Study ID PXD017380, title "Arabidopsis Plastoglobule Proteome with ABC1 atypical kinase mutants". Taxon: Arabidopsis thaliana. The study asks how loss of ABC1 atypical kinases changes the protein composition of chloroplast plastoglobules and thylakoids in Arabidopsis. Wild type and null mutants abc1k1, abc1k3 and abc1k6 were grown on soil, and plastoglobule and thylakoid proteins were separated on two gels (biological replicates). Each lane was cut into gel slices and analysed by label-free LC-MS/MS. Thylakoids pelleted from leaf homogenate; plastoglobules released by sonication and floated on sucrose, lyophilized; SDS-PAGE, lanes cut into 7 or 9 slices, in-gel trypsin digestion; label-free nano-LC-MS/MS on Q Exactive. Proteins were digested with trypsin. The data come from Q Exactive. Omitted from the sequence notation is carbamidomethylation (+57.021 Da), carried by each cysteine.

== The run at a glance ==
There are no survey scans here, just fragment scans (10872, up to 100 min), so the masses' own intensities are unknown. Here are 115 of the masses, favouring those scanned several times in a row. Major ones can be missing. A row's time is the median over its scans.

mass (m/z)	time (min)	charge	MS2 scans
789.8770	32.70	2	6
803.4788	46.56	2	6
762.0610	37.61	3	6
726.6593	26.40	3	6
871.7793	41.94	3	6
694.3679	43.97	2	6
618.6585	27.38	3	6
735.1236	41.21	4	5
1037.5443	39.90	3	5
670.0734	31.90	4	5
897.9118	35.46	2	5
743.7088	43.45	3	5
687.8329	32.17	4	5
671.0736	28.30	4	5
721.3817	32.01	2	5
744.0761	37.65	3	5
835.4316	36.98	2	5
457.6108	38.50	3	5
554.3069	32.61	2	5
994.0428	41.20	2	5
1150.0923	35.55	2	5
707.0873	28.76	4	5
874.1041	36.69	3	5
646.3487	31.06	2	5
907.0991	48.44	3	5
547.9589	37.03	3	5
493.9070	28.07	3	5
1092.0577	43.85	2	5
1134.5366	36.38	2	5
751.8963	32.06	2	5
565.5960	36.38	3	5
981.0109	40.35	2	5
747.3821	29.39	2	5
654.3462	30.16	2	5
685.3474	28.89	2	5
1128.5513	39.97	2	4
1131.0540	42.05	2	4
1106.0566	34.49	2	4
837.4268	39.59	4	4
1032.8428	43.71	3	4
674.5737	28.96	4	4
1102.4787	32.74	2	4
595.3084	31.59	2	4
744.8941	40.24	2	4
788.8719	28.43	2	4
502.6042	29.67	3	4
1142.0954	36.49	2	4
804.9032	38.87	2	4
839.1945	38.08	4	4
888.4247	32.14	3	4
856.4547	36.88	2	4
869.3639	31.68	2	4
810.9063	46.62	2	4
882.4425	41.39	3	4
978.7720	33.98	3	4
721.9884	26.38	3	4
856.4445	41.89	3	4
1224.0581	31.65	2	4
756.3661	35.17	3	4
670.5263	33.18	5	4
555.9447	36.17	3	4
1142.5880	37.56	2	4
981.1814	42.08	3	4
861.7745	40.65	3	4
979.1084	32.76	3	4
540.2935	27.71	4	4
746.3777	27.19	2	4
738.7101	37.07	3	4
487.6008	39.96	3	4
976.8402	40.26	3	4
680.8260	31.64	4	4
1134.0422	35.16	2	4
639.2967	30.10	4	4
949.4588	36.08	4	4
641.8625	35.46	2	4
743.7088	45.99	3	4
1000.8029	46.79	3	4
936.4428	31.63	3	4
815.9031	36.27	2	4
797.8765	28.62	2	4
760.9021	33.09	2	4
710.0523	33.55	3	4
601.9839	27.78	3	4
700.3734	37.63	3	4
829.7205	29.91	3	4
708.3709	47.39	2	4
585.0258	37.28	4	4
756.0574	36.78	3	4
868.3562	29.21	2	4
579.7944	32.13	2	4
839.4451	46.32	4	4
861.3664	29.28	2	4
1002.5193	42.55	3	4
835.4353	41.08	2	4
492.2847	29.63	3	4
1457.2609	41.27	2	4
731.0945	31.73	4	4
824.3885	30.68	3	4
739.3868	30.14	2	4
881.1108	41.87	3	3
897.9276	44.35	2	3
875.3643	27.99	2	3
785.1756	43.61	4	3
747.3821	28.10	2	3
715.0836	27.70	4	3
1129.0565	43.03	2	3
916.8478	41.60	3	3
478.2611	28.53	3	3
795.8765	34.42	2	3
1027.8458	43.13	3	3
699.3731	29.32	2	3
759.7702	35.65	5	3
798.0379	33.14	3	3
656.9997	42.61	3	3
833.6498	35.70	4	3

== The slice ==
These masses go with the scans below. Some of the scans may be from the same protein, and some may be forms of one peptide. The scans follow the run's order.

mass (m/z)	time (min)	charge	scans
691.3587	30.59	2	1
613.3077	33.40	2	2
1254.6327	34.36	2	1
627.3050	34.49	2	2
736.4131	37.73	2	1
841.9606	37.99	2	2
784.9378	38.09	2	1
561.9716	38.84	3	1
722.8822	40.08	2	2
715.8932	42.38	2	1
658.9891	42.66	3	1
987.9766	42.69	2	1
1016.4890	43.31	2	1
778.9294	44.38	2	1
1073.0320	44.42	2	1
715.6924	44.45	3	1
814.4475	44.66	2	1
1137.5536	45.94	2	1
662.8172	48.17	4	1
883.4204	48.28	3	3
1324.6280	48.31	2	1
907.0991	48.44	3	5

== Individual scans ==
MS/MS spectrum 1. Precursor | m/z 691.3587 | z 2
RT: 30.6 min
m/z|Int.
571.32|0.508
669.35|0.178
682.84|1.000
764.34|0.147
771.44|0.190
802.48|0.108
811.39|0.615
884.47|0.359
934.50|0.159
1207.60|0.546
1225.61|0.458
Peptide call: RSLVDSLYGTDR (high, 90%)
Peak annotations: parent-NH3 2+ = 682.84, y(7) = 811.39, b(11) = 1207.60, b(5) = 571.32, y(11) = 1225.61, b(7) = 771.44, b(8) = 934.50

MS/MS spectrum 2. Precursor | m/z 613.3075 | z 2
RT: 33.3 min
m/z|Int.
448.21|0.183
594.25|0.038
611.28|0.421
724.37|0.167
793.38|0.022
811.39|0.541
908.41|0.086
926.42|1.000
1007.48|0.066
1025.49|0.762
Peptide call: SLVDSLYGTDR (very high, 99%)
Peak annotations: y(8) = 926.42, y(9) = 1025.49, y(7) = 811.39, y(5) = 611.28, y(6) = 724.37, y(8)-H2O = 908.41, y(9)-H2O = 1007.48, y(5)-NH3 = 594.25

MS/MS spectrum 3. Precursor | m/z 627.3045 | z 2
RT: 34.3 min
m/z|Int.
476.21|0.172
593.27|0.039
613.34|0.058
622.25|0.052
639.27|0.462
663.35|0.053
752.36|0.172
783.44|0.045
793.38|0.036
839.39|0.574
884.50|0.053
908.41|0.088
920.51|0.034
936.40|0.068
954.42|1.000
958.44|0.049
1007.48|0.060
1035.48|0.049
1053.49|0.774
Relative to scan 2, this peptide measures about 27.99 Da heavier. Moved by the same mass: scan 2's y(5) to 639.27, y(6) to 752.36, y(7) to 839.39, y(8) to 954.42, y(9) to 1053.49.
Peptide call: SLVDSLYGT[Formyl]DR (high, 85%)
Peak annotations: y(8) = 954.42, y(9) = 1053.49, y(7) = 839.39, y(5) = 639.27, y(4) = 476.21, y(6) = 752.36, y(8)-H2O = 936.40, y(5)-NH3 = 622.25, y(9)-H2O = 1035.48

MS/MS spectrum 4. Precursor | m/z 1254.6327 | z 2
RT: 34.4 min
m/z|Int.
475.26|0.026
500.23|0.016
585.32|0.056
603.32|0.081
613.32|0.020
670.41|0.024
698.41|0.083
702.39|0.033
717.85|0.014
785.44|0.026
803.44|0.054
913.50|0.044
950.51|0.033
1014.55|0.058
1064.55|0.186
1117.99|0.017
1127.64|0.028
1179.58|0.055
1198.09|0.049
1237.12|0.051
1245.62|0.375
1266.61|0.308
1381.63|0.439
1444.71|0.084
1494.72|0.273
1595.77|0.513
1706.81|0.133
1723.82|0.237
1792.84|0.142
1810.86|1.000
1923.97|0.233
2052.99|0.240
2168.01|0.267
Peptide call: IKVDEISQTIDSDNFTVQNSVR (very high, 99%)
Peak annotations: y(16) = 1810.86, y(14) = 1595.77, y(12) = 1381.63, parent-H2O 2+ = 1245.62, y(11) = 1266.61, y(13) = 1494.72, y(19) = 2168.01, y(18) = 2052.99, y(15) = 1723.82, y(17) = 1923.97, y(9) = 1064.55, y(16)-H2O = 1792.84, y(15)-NH3 = 1706.81, b(13) = 1444.71, b(6) = 698.41, y(5) = 603.32, b(9) = 1014.55, b(5) = 585.32, y(10) = 1179.58, y(7) = 803.44, y(21) 2+ = 1198.09, b(8) = 913.50, y(8) = 950.51, y(6) = 702.39, b(10) = 1127.64, y(4) = 475.26, b(7) = 785.44, a(6) = 670.41, b(11)-NH3 2+ = 613.32

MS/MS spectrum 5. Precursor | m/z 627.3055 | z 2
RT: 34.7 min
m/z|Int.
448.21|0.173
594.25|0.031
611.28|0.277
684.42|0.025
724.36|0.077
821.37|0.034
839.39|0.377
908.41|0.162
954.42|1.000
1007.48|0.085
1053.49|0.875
The same precursor as scan 3 and at about the same time. A modification may sit on another residue here, which would move the fragments between the two sites. Shared peaks include scan 3's y(7), y(8) and y(9).
Peptide call: SLVDS[Formyl]LYGTDR (high, 90%)
Peak annotations: y(8) = 954.42, y(9) = 1053.49, y(7) = 839.39, y(5) = 611.28, y(4) = 448.21, y(6) = 724.36, y(7)-H2O = 821.37, y(5)-NH3 = 594.25

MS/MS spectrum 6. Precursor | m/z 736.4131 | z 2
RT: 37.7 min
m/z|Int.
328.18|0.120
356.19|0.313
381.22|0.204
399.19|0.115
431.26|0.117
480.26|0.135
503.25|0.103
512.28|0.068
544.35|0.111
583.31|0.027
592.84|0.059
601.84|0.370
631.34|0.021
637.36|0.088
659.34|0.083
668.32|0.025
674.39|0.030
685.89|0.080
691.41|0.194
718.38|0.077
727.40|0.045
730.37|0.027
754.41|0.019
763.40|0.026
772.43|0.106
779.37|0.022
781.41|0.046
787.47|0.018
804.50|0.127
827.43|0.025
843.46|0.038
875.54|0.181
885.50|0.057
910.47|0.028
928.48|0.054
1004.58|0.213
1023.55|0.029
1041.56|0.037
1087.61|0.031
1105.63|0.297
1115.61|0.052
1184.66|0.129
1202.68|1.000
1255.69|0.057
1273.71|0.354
Peptide call: TPAPTEALFLLNGK (very high, 99%)
Peak annotations: y(11) = 1202.68, y(11) 2+ = 601.84, y(12) = 1273.71, y(10) = 1105.63, y(9) = 1004.58, y(6) = 691.41, y(8) = 875.54, y(11)-H2O = 1184.66, y(7) = 804.50, y(4) = 431.26, APTE internal = 399.19, y(5) = 544.35, y(12) 2+ = 637.36, PTEALF internal = 659.34, y(13) 2+ = 685.89, y(11)-H2O 2+ = 592.84, b(9) = 928.48, b(8) = 781.41, parent-H2O 2+ = 727.40, b(10) = 1041.56, y(10)-H2O = 1087.61, y(6)-NH3 = 674.39, b(10)-H2O = 1023.55, b(9)-H2O = 910.47, b(8)-H2O = 763.40, b(7) = 668.32, y(7)-NH3 = 787.47

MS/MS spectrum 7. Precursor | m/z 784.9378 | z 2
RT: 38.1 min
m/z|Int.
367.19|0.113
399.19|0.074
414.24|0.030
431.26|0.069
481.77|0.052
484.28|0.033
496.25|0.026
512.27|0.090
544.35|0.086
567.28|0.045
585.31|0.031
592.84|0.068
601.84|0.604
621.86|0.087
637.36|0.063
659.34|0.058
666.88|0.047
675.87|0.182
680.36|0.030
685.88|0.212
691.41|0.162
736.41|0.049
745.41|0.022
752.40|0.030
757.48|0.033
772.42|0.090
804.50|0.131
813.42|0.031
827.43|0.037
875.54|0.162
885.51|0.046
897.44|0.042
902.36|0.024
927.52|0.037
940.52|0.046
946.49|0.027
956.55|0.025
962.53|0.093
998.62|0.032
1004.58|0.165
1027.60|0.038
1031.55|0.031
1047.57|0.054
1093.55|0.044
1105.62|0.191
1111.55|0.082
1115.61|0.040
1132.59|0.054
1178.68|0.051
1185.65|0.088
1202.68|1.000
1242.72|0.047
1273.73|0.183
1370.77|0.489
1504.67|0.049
Compared with scan 6, the neutral mass is about 97.05 Da heavier. Recurring here: scan 6's y(8), y(9), y(10), y(11), y(11) 2+, y(12), y(12) 2+ and y(13) 2+.
Peptide call: PTPAPTEALFLLNGK (very high, 99%)
Peak annotations: y(11) = 1202.68, y(11) 2+ = 601.84, y(13) = 1370.77, y(13) 2+ = 685.88, y(10) = 1105.62, y(12) = 1273.73, y(9) = 1004.58, y(6) = 691.41, y(8) = 875.54, y(7) = 804.50, b(4) = 367.19, PTEAL internal = 512.27, y(11)-NH3 = 1185.65, y(5) = 544.35, APTE internal = 399.19, y(4) = 431.26, y(11)-H2O 2+ = 592.84, y(12) 2+ = 637.36, PTEALF internal = 659.34, y(14) 2+ = 736.41, PAPTEA internal = 567.28, y(4)-NH3 = 414.24

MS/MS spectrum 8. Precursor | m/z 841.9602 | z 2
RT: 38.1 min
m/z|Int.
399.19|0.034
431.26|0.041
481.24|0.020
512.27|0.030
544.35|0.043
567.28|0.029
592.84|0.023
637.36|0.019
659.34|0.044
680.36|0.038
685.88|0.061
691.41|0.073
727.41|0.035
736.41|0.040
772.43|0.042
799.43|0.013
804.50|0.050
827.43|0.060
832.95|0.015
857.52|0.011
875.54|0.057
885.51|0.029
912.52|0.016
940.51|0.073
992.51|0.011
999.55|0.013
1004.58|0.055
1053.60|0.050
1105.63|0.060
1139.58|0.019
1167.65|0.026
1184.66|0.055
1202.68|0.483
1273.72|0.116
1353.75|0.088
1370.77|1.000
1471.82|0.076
Relative to scan 7, the neutral mass is about 114.04 Da heavier. Recurring here: scan 7's y(9), y(10), y(11), y(12), y(12) 2+, y(13), y(13) 2+ and y(14) 2+. Moved by the same mass: scan 7's b(4) to 481.24 (b(5) here).
Peptide call: NPTPAPTEALFLLNGK (very high, 99%)
Peak annotations: y(13) = 1370.77, y(11) = 1202.68, y(12) = 1273.72, y(13)-NH3 = 1353.75, y(14) = 1471.82, y(6) = 691.41, y(13) 2+ = 685.88, y(10) = 1105.63, y(8) = 875.54, y(9) = 1004.58, y(11)-H2O = 1184.66, y(7) = 804.50, PTEALF internal = 659.34, y(5) = 544.35, y(4) = 431.26, y(14) 2+ = 736.41, y(14)-H2O 2+ = 727.41, APTE internal = 399.19, PTEAL internal = 512.27, PAPTEA internal = 567.28, y(11)-H2O 2+ = 592.84, b(5) = 481.24, b(11) = 1139.58, y(12) 2+ = 637.36, parent-H2O 2+ = 832.95, b(10) = 992.51

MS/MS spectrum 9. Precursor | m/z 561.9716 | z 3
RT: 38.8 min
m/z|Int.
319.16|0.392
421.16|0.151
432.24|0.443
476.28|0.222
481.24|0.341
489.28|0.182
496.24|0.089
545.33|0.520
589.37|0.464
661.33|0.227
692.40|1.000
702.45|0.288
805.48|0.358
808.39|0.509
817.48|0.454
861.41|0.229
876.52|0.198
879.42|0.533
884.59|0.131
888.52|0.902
Against scan 8, this peptide measures about 0.99 Da heavier. Shared peaks include that scan's b(5). Moved by the same mass: scan 8's y(4) to 432.24, y(5) to 545.33, y(6) to 692.40, y(7) to 805.48, y(8) to 876.52.
Peptide call: NPTPAPTEALFLLN[Deamidated]GK (high, 85%)
Peak annotations: y(6) = 692.40, b(9) = 879.42, y(5) = 545.33, b(8) = 808.39, y(4) = 432.24, y(3) = 319.16, y(7) = 805.48, b(5) = 481.24, b(9)-H2O = 861.41, b(7)-H2O = 661.33, y(8) = 876.52

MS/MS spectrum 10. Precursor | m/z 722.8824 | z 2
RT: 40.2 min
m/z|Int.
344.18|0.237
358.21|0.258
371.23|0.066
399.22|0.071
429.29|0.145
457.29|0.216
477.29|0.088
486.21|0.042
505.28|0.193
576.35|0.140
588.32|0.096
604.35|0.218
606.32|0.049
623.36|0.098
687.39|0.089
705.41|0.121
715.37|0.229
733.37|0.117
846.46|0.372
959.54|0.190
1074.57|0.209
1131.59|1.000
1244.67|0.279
Peptide call: AEIGDLITQLES[Formyl]K (low, 55%); else AEIGDLIT[Formyl]QLESK (very low, 30%)
Peak annotations (first sequence): y(10) = 1131.59, y(7) = 846.46, y(11) = 1244.67, y(6)-H2O = 715.37, y(9) = 1074.57, y(8) = 959.54, y(6) = 733.37

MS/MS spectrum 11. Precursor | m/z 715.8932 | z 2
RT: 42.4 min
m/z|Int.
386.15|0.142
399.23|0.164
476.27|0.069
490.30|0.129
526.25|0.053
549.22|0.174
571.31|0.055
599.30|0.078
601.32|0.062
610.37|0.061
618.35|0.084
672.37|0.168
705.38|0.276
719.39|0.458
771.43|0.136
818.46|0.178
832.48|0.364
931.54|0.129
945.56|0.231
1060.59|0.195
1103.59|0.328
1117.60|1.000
Peptide call: AEIGDLITQLE[Methyl]SK (moderate, 75%)
Peak annotations: y(10) = 1117.60, y(6) = 719.39, y(7) = 832.48, y(8) = 945.56, y(9) = 1060.59, y(5) = 618.35, b(6) = 599.30, y(5)-NH3 = 601.32

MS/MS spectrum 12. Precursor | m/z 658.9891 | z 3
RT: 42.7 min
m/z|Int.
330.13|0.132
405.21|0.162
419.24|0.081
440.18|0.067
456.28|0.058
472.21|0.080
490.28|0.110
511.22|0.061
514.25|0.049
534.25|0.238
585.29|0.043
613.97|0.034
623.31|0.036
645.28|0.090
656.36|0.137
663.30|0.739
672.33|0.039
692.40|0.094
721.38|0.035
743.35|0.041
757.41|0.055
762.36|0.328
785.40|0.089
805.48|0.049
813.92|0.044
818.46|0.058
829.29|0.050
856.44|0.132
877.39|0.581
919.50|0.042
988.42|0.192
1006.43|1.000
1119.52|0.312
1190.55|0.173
Peptide call: SALLAAEEAIEDVEETER (very high, 99%)
Peak annotations: y(8) = 1006.43, y(5) = 663.30, y(7) = 877.39, y(6) = 762.36, y(9) = 1119.52, y(4) = 534.25, y(8)-H2O = 988.42, y(10) = 1190.55, y(3) = 405.21, b(7) = 656.36, b(9) = 856.44, y(5)-H2O = 645.28, b(8) = 785.40, b(5) = 456.28, a(8) = 757.41

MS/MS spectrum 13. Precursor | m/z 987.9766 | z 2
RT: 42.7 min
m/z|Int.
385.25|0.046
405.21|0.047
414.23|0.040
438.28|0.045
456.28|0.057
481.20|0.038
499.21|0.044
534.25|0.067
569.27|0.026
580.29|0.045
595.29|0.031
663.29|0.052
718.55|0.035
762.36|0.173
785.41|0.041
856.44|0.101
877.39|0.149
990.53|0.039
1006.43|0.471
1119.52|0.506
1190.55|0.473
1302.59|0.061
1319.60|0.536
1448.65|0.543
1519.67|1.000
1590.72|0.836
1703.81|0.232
The same neutral mass as scan 12, in a different charge state and at about the same time. Recurring here: that scan's y(3), y(4), y(5), y(6), y(7), y(8), y(9) and y(10).
Peptide call: SALLAAEEAIEDVEETER (very high, 99%)
Peak annotations: y(13) = 1519.67, y(14) = 1590.72, y(12) = 1448.65, y(11) = 1319.60, y(9) = 1119.52, y(10) = 1190.55, y(8) = 1006.43, y(15) = 1703.81, y(6) = 762.36, y(7) = 877.39, b(9) = 856.44, y(4) = 534.25, y(11)-NH3 = 1302.59, b(5) = 456.28, y(5) = 663.29, y(3) = 405.21, b(4) = 385.25, b(8) = 785.41

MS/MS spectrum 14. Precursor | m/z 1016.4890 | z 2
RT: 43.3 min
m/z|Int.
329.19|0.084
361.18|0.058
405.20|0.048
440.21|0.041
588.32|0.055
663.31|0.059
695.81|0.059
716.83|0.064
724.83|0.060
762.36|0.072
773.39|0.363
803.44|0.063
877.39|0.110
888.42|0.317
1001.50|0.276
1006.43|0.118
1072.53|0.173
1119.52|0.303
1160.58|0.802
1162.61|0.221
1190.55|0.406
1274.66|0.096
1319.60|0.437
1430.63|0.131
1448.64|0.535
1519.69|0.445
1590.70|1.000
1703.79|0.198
Relative to scan 12, this peptide measures about 57.02 Da heavier. The peaks in common include that scan's y(6), y(7), y(8), y(9) and y(10).
Peptide call: GSALLAAEEAIEDVEETER (very high, 99%)
Peak annotations: y(14) = 1590.70, y(12) = 1448.64, y(13) = 1519.69, y(11) = 1319.60, y(10) = 1190.55, y(9) = 1119.52, y(15) = 1703.79, y(12)-H2O = 1430.63, y(8) = 1006.43, y(7) = 877.39, b(4) = 329.19, y(6) = 762.36, y(12) 2+ = 724.83

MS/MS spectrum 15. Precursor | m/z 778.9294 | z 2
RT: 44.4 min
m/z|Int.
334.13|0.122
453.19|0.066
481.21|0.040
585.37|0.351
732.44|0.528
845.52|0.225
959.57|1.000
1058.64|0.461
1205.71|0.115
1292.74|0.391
Peptide call: YTSFVNLFPLLSR (very high, 99%)
Peak annotations: y(8) = 959.57, y(6) = 732.44, y(9) = 1058.64, y(11) = 1292.74, y(5) = 585.37, y(7) = 845.52, y(10) = 1205.71, b(4)-H2O = 481.21

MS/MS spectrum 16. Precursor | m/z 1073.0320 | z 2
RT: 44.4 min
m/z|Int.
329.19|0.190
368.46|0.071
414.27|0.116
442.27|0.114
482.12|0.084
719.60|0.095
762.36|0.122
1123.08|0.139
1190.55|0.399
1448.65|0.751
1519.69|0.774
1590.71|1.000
Compared with scan 14, the neutral mass is about 113.09 Da heavier. Shared peaks include that scan's y(6), y(10), y(12), y(13) and y(14). Moved by the same mass: scan 14's b(4) to 442.27 (b(5) here).
Peptide call: IGSALLAAEEAIEDVEETER (high, 90%)
Peak annotations: y(14) = 1590.71, y(13) = 1519.69, y(12) = 1448.65, y(10) = 1190.55, y(6) = 762.36, a(5) = 414.27, b(5) = 442.27

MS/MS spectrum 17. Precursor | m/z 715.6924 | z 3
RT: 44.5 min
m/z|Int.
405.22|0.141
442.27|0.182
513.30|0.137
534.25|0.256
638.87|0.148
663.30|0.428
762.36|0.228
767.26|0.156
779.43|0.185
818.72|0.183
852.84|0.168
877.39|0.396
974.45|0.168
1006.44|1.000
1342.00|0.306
Against scan 14, the neutral mass is about 113.09 Da heavier. Shared peaks include scan 14's y(6), y(7) and y(8). Moved by the same mass: that scan's b(4) to 442.27 (b(5) here).
Peptide call: IGSALLAAEEAIEDVEETER (high, 90%)
Peak annotations: y(8) = 1006.44, y(5) = 663.30, y(7) = 877.39, y(4) = 534.25, y(6) = 762.36, b(5) = 442.27, y(3) = 405.22

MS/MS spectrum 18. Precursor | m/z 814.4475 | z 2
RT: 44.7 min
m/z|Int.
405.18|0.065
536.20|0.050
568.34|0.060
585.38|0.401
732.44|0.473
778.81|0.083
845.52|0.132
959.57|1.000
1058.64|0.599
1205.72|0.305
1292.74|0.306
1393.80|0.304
Compared with scan 15, this peptide measures about 71.04 Da heavier. Recurring here: scan 15's y(6), y(7), y(8), y(9), y(10) and y(11).
Peptide call: AYTSFVNLFPLLSR (very high, 99%)
Peak annotations: y(8) = 959.57, y(9) = 1058.64, y(6) = 732.44, y(11) = 1292.74, y(10) = 1205.72, y(12) = 1393.80, y(7) = 845.52, b(4)-H2O = 405.18, y(5)-NH3 = 568.34

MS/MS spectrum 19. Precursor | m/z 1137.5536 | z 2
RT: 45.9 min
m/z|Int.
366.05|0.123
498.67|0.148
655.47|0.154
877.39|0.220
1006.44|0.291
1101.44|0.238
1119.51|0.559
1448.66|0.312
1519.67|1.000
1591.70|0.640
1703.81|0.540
Against scan 14, this peptide measures about 242.13 Da heavier. Recurring here: that scan's y(7), y(8), y(9), y(12), y(13) and y(15).
Peptide call: EIGSALLAAEEAIEDVEETER (high, 90%)
Peak annotations: y(13) = 1519.67, y(9) = 1119.51, y(15) = 1703.81, y(12) = 1448.66, y(8) = 1006.44, y(7) = 877.39

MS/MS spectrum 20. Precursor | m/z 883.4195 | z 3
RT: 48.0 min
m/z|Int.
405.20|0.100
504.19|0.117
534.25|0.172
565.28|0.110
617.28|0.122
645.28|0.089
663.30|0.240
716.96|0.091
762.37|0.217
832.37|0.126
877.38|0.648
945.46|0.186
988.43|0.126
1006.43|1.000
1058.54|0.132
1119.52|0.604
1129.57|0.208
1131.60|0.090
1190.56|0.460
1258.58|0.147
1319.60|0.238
Against scan 19, the neutral mass is about 374.14 Da heavier. The peaks in common include that scan's y(7), y(8) and y(9).
Peptide call: TDTGEIGSALLAAEEAIEDVEETER (very high, 99%)
Peak annotations: y(8) = 1006.43, y(7) = 877.38, y(9) = 1119.52, y(10) = 1190.56, y(5) = 663.30, y(11) = 1319.60, y(6) = 762.37, b(12) = 1129.57, b(10) = 945.46, y(4) = 534.25, b(11) = 1058.54, b(9) = 832.37, y(8)-H2O = 988.43, b(6) = 617.28, b(5) = 504.19, y(3) = 405.20, y(5)-H2O = 645.28

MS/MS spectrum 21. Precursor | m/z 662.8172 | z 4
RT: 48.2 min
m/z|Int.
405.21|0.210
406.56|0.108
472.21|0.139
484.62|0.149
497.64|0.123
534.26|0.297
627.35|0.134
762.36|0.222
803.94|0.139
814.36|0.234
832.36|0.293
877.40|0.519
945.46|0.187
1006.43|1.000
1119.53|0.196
The same neutral mass as scan 20, at another charge and at about the same time. Recurring here: that scan's b(9), b(10), y(3), y(4), y(6), y(7), y(8) and y(9).
Peptide call: TDTGEIGSALLAAEEAIEDVEETER (high, 90%)
Peak annotations: y(8) = 1006.43, y(7) = 877.40, y(4) = 534.26, b(9) = 832.36, b(9)-H2O = 814.36, y(6) = 762.36, y(3) = 405.21, y(9) = 1119.53, b(10) = 945.46

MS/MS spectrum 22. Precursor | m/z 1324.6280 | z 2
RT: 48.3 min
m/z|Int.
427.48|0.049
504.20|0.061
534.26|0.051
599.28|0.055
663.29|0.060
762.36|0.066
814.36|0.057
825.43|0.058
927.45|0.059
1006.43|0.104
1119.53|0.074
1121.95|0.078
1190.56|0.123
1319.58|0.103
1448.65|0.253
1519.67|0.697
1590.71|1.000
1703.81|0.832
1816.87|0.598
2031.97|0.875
The same neutral mass as scan 21, in a different charge state and at about the same time. Shared peaks include scan 21's y(4), y(6), y(8) and y(9).
Peptide call: TDTGEIGSALLAAEEAIEDVEETER (very high, 99%)
Peak annotations: y(14) = 1590.71, y(19) = 2031.97, y(15) = 1703.81, y(13) = 1519.67, y(16) = 1816.87, y(12) = 1448.65, y(10) = 1190.56, y(8) = 1006.43, y(11) = 1319.58, y(9) = 1119.53, y(6) = 762.36, b(5) = 504.20, y(5) = 663.29, b(10)-H2O = 927.45, b(9)-H2O = 814.36, y(4) = 534.26

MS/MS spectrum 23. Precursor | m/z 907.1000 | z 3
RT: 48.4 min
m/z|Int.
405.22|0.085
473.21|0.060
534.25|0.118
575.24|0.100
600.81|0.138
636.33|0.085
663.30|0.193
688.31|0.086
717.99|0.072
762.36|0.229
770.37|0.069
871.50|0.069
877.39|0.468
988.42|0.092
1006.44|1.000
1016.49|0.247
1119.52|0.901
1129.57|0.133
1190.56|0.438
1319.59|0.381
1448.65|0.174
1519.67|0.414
Relative to scan 22, the neutral mass is about 71.04 Da heavier. Shared peaks include that scan's y(5), y(6), y(8), y(9), y(10), y(11), y(12) and y(13). Shifted by that mass: scan 22's b(5) to 575.24 (b(6) here).
Peptide call: ATDTGEIGSALLAAEEAIEDVEETER (very high, 99%)
Peak annotations: y(8) = 1006.44, y(9) = 1119.52, y(7) = 877.39, y(10) = 1190.56, y(13) = 1519.67, y(11) = 1319.59, b(11) = 1016.49, y(6) = 762.36, y(5) = 663.30, y(12) = 1448.65, b(12) = 1129.57, y(4) = 534.25, b(6) = 575.24, y(8)-H2O = 988.42, b(7) = 688.31, y(3) = 405.22

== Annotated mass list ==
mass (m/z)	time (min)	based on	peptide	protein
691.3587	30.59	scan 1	RSLVDSLYGTDR	PAP2
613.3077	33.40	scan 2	SLVDSLYGTDR	PAP2
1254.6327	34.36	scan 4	IKVDEISQTIDSDNFTVQNSVR	PAP2
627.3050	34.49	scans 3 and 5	SLVDS[Formyl]LYGTDR	PAP2
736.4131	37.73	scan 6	TPAPTEALFLLNGK	PAP2
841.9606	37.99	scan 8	NPTPAPTEALFLLNGK	PAP2
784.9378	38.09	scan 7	PTPAPTEALFLLNGK	PAP2
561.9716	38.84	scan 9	NPTPAPTEALFLLN[Deamidated]GK	PAP2
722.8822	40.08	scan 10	AEIGDLITQLES[Formyl]K (site uncertain)	PAP2
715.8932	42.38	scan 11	AEIGDLITQLE[Methyl]SK (uncertain)	PAP2, if the peptide is right
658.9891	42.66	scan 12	SALLAAEEAIEDVEETER	PAP2
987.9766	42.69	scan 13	SALLAAEEAIEDVEETER	PAP2
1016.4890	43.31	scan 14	GSALLAAEEAIEDVEETER	PAP2
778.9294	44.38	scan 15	YTSFVNLFPLLSR	PAP2
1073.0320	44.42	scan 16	IGSALLAAEEAIEDVEETER	PAP2
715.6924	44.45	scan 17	IGSALLAAEEAIEDVEETER	PAP2
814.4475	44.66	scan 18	AYTSFVNLFPLLSR	PAP2
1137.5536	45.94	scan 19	EIGSALLAAEEAIEDVEETER	PAP2
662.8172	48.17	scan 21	TDTGEIGSALLAAEEAIEDVEETER	PAP2
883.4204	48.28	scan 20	TDTGEIGSALLAAEEAIEDVEETER	PAP2
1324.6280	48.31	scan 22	TDTGEIGSALLAAEEAIEDVEETER	PAP2
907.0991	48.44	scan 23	ATDTGEIGSALLAAEEAIEDVEETER	PAP2

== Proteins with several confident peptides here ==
- Scans 1, 2, 3, 4, 5, 6, 7, 8, 9, 10, 12, 13, 14, 15, 16, 17, 18, 19, 20, 21, 22 and 23: 15 peptides of Probable plastid-lipid-associated protein 2, chloroplastic (PAP2, O49629). These scans cover residues 60-85, 88-99, 109-137, 141-154 and 160-181 of its 310 residues. Scan 11 may belong here too.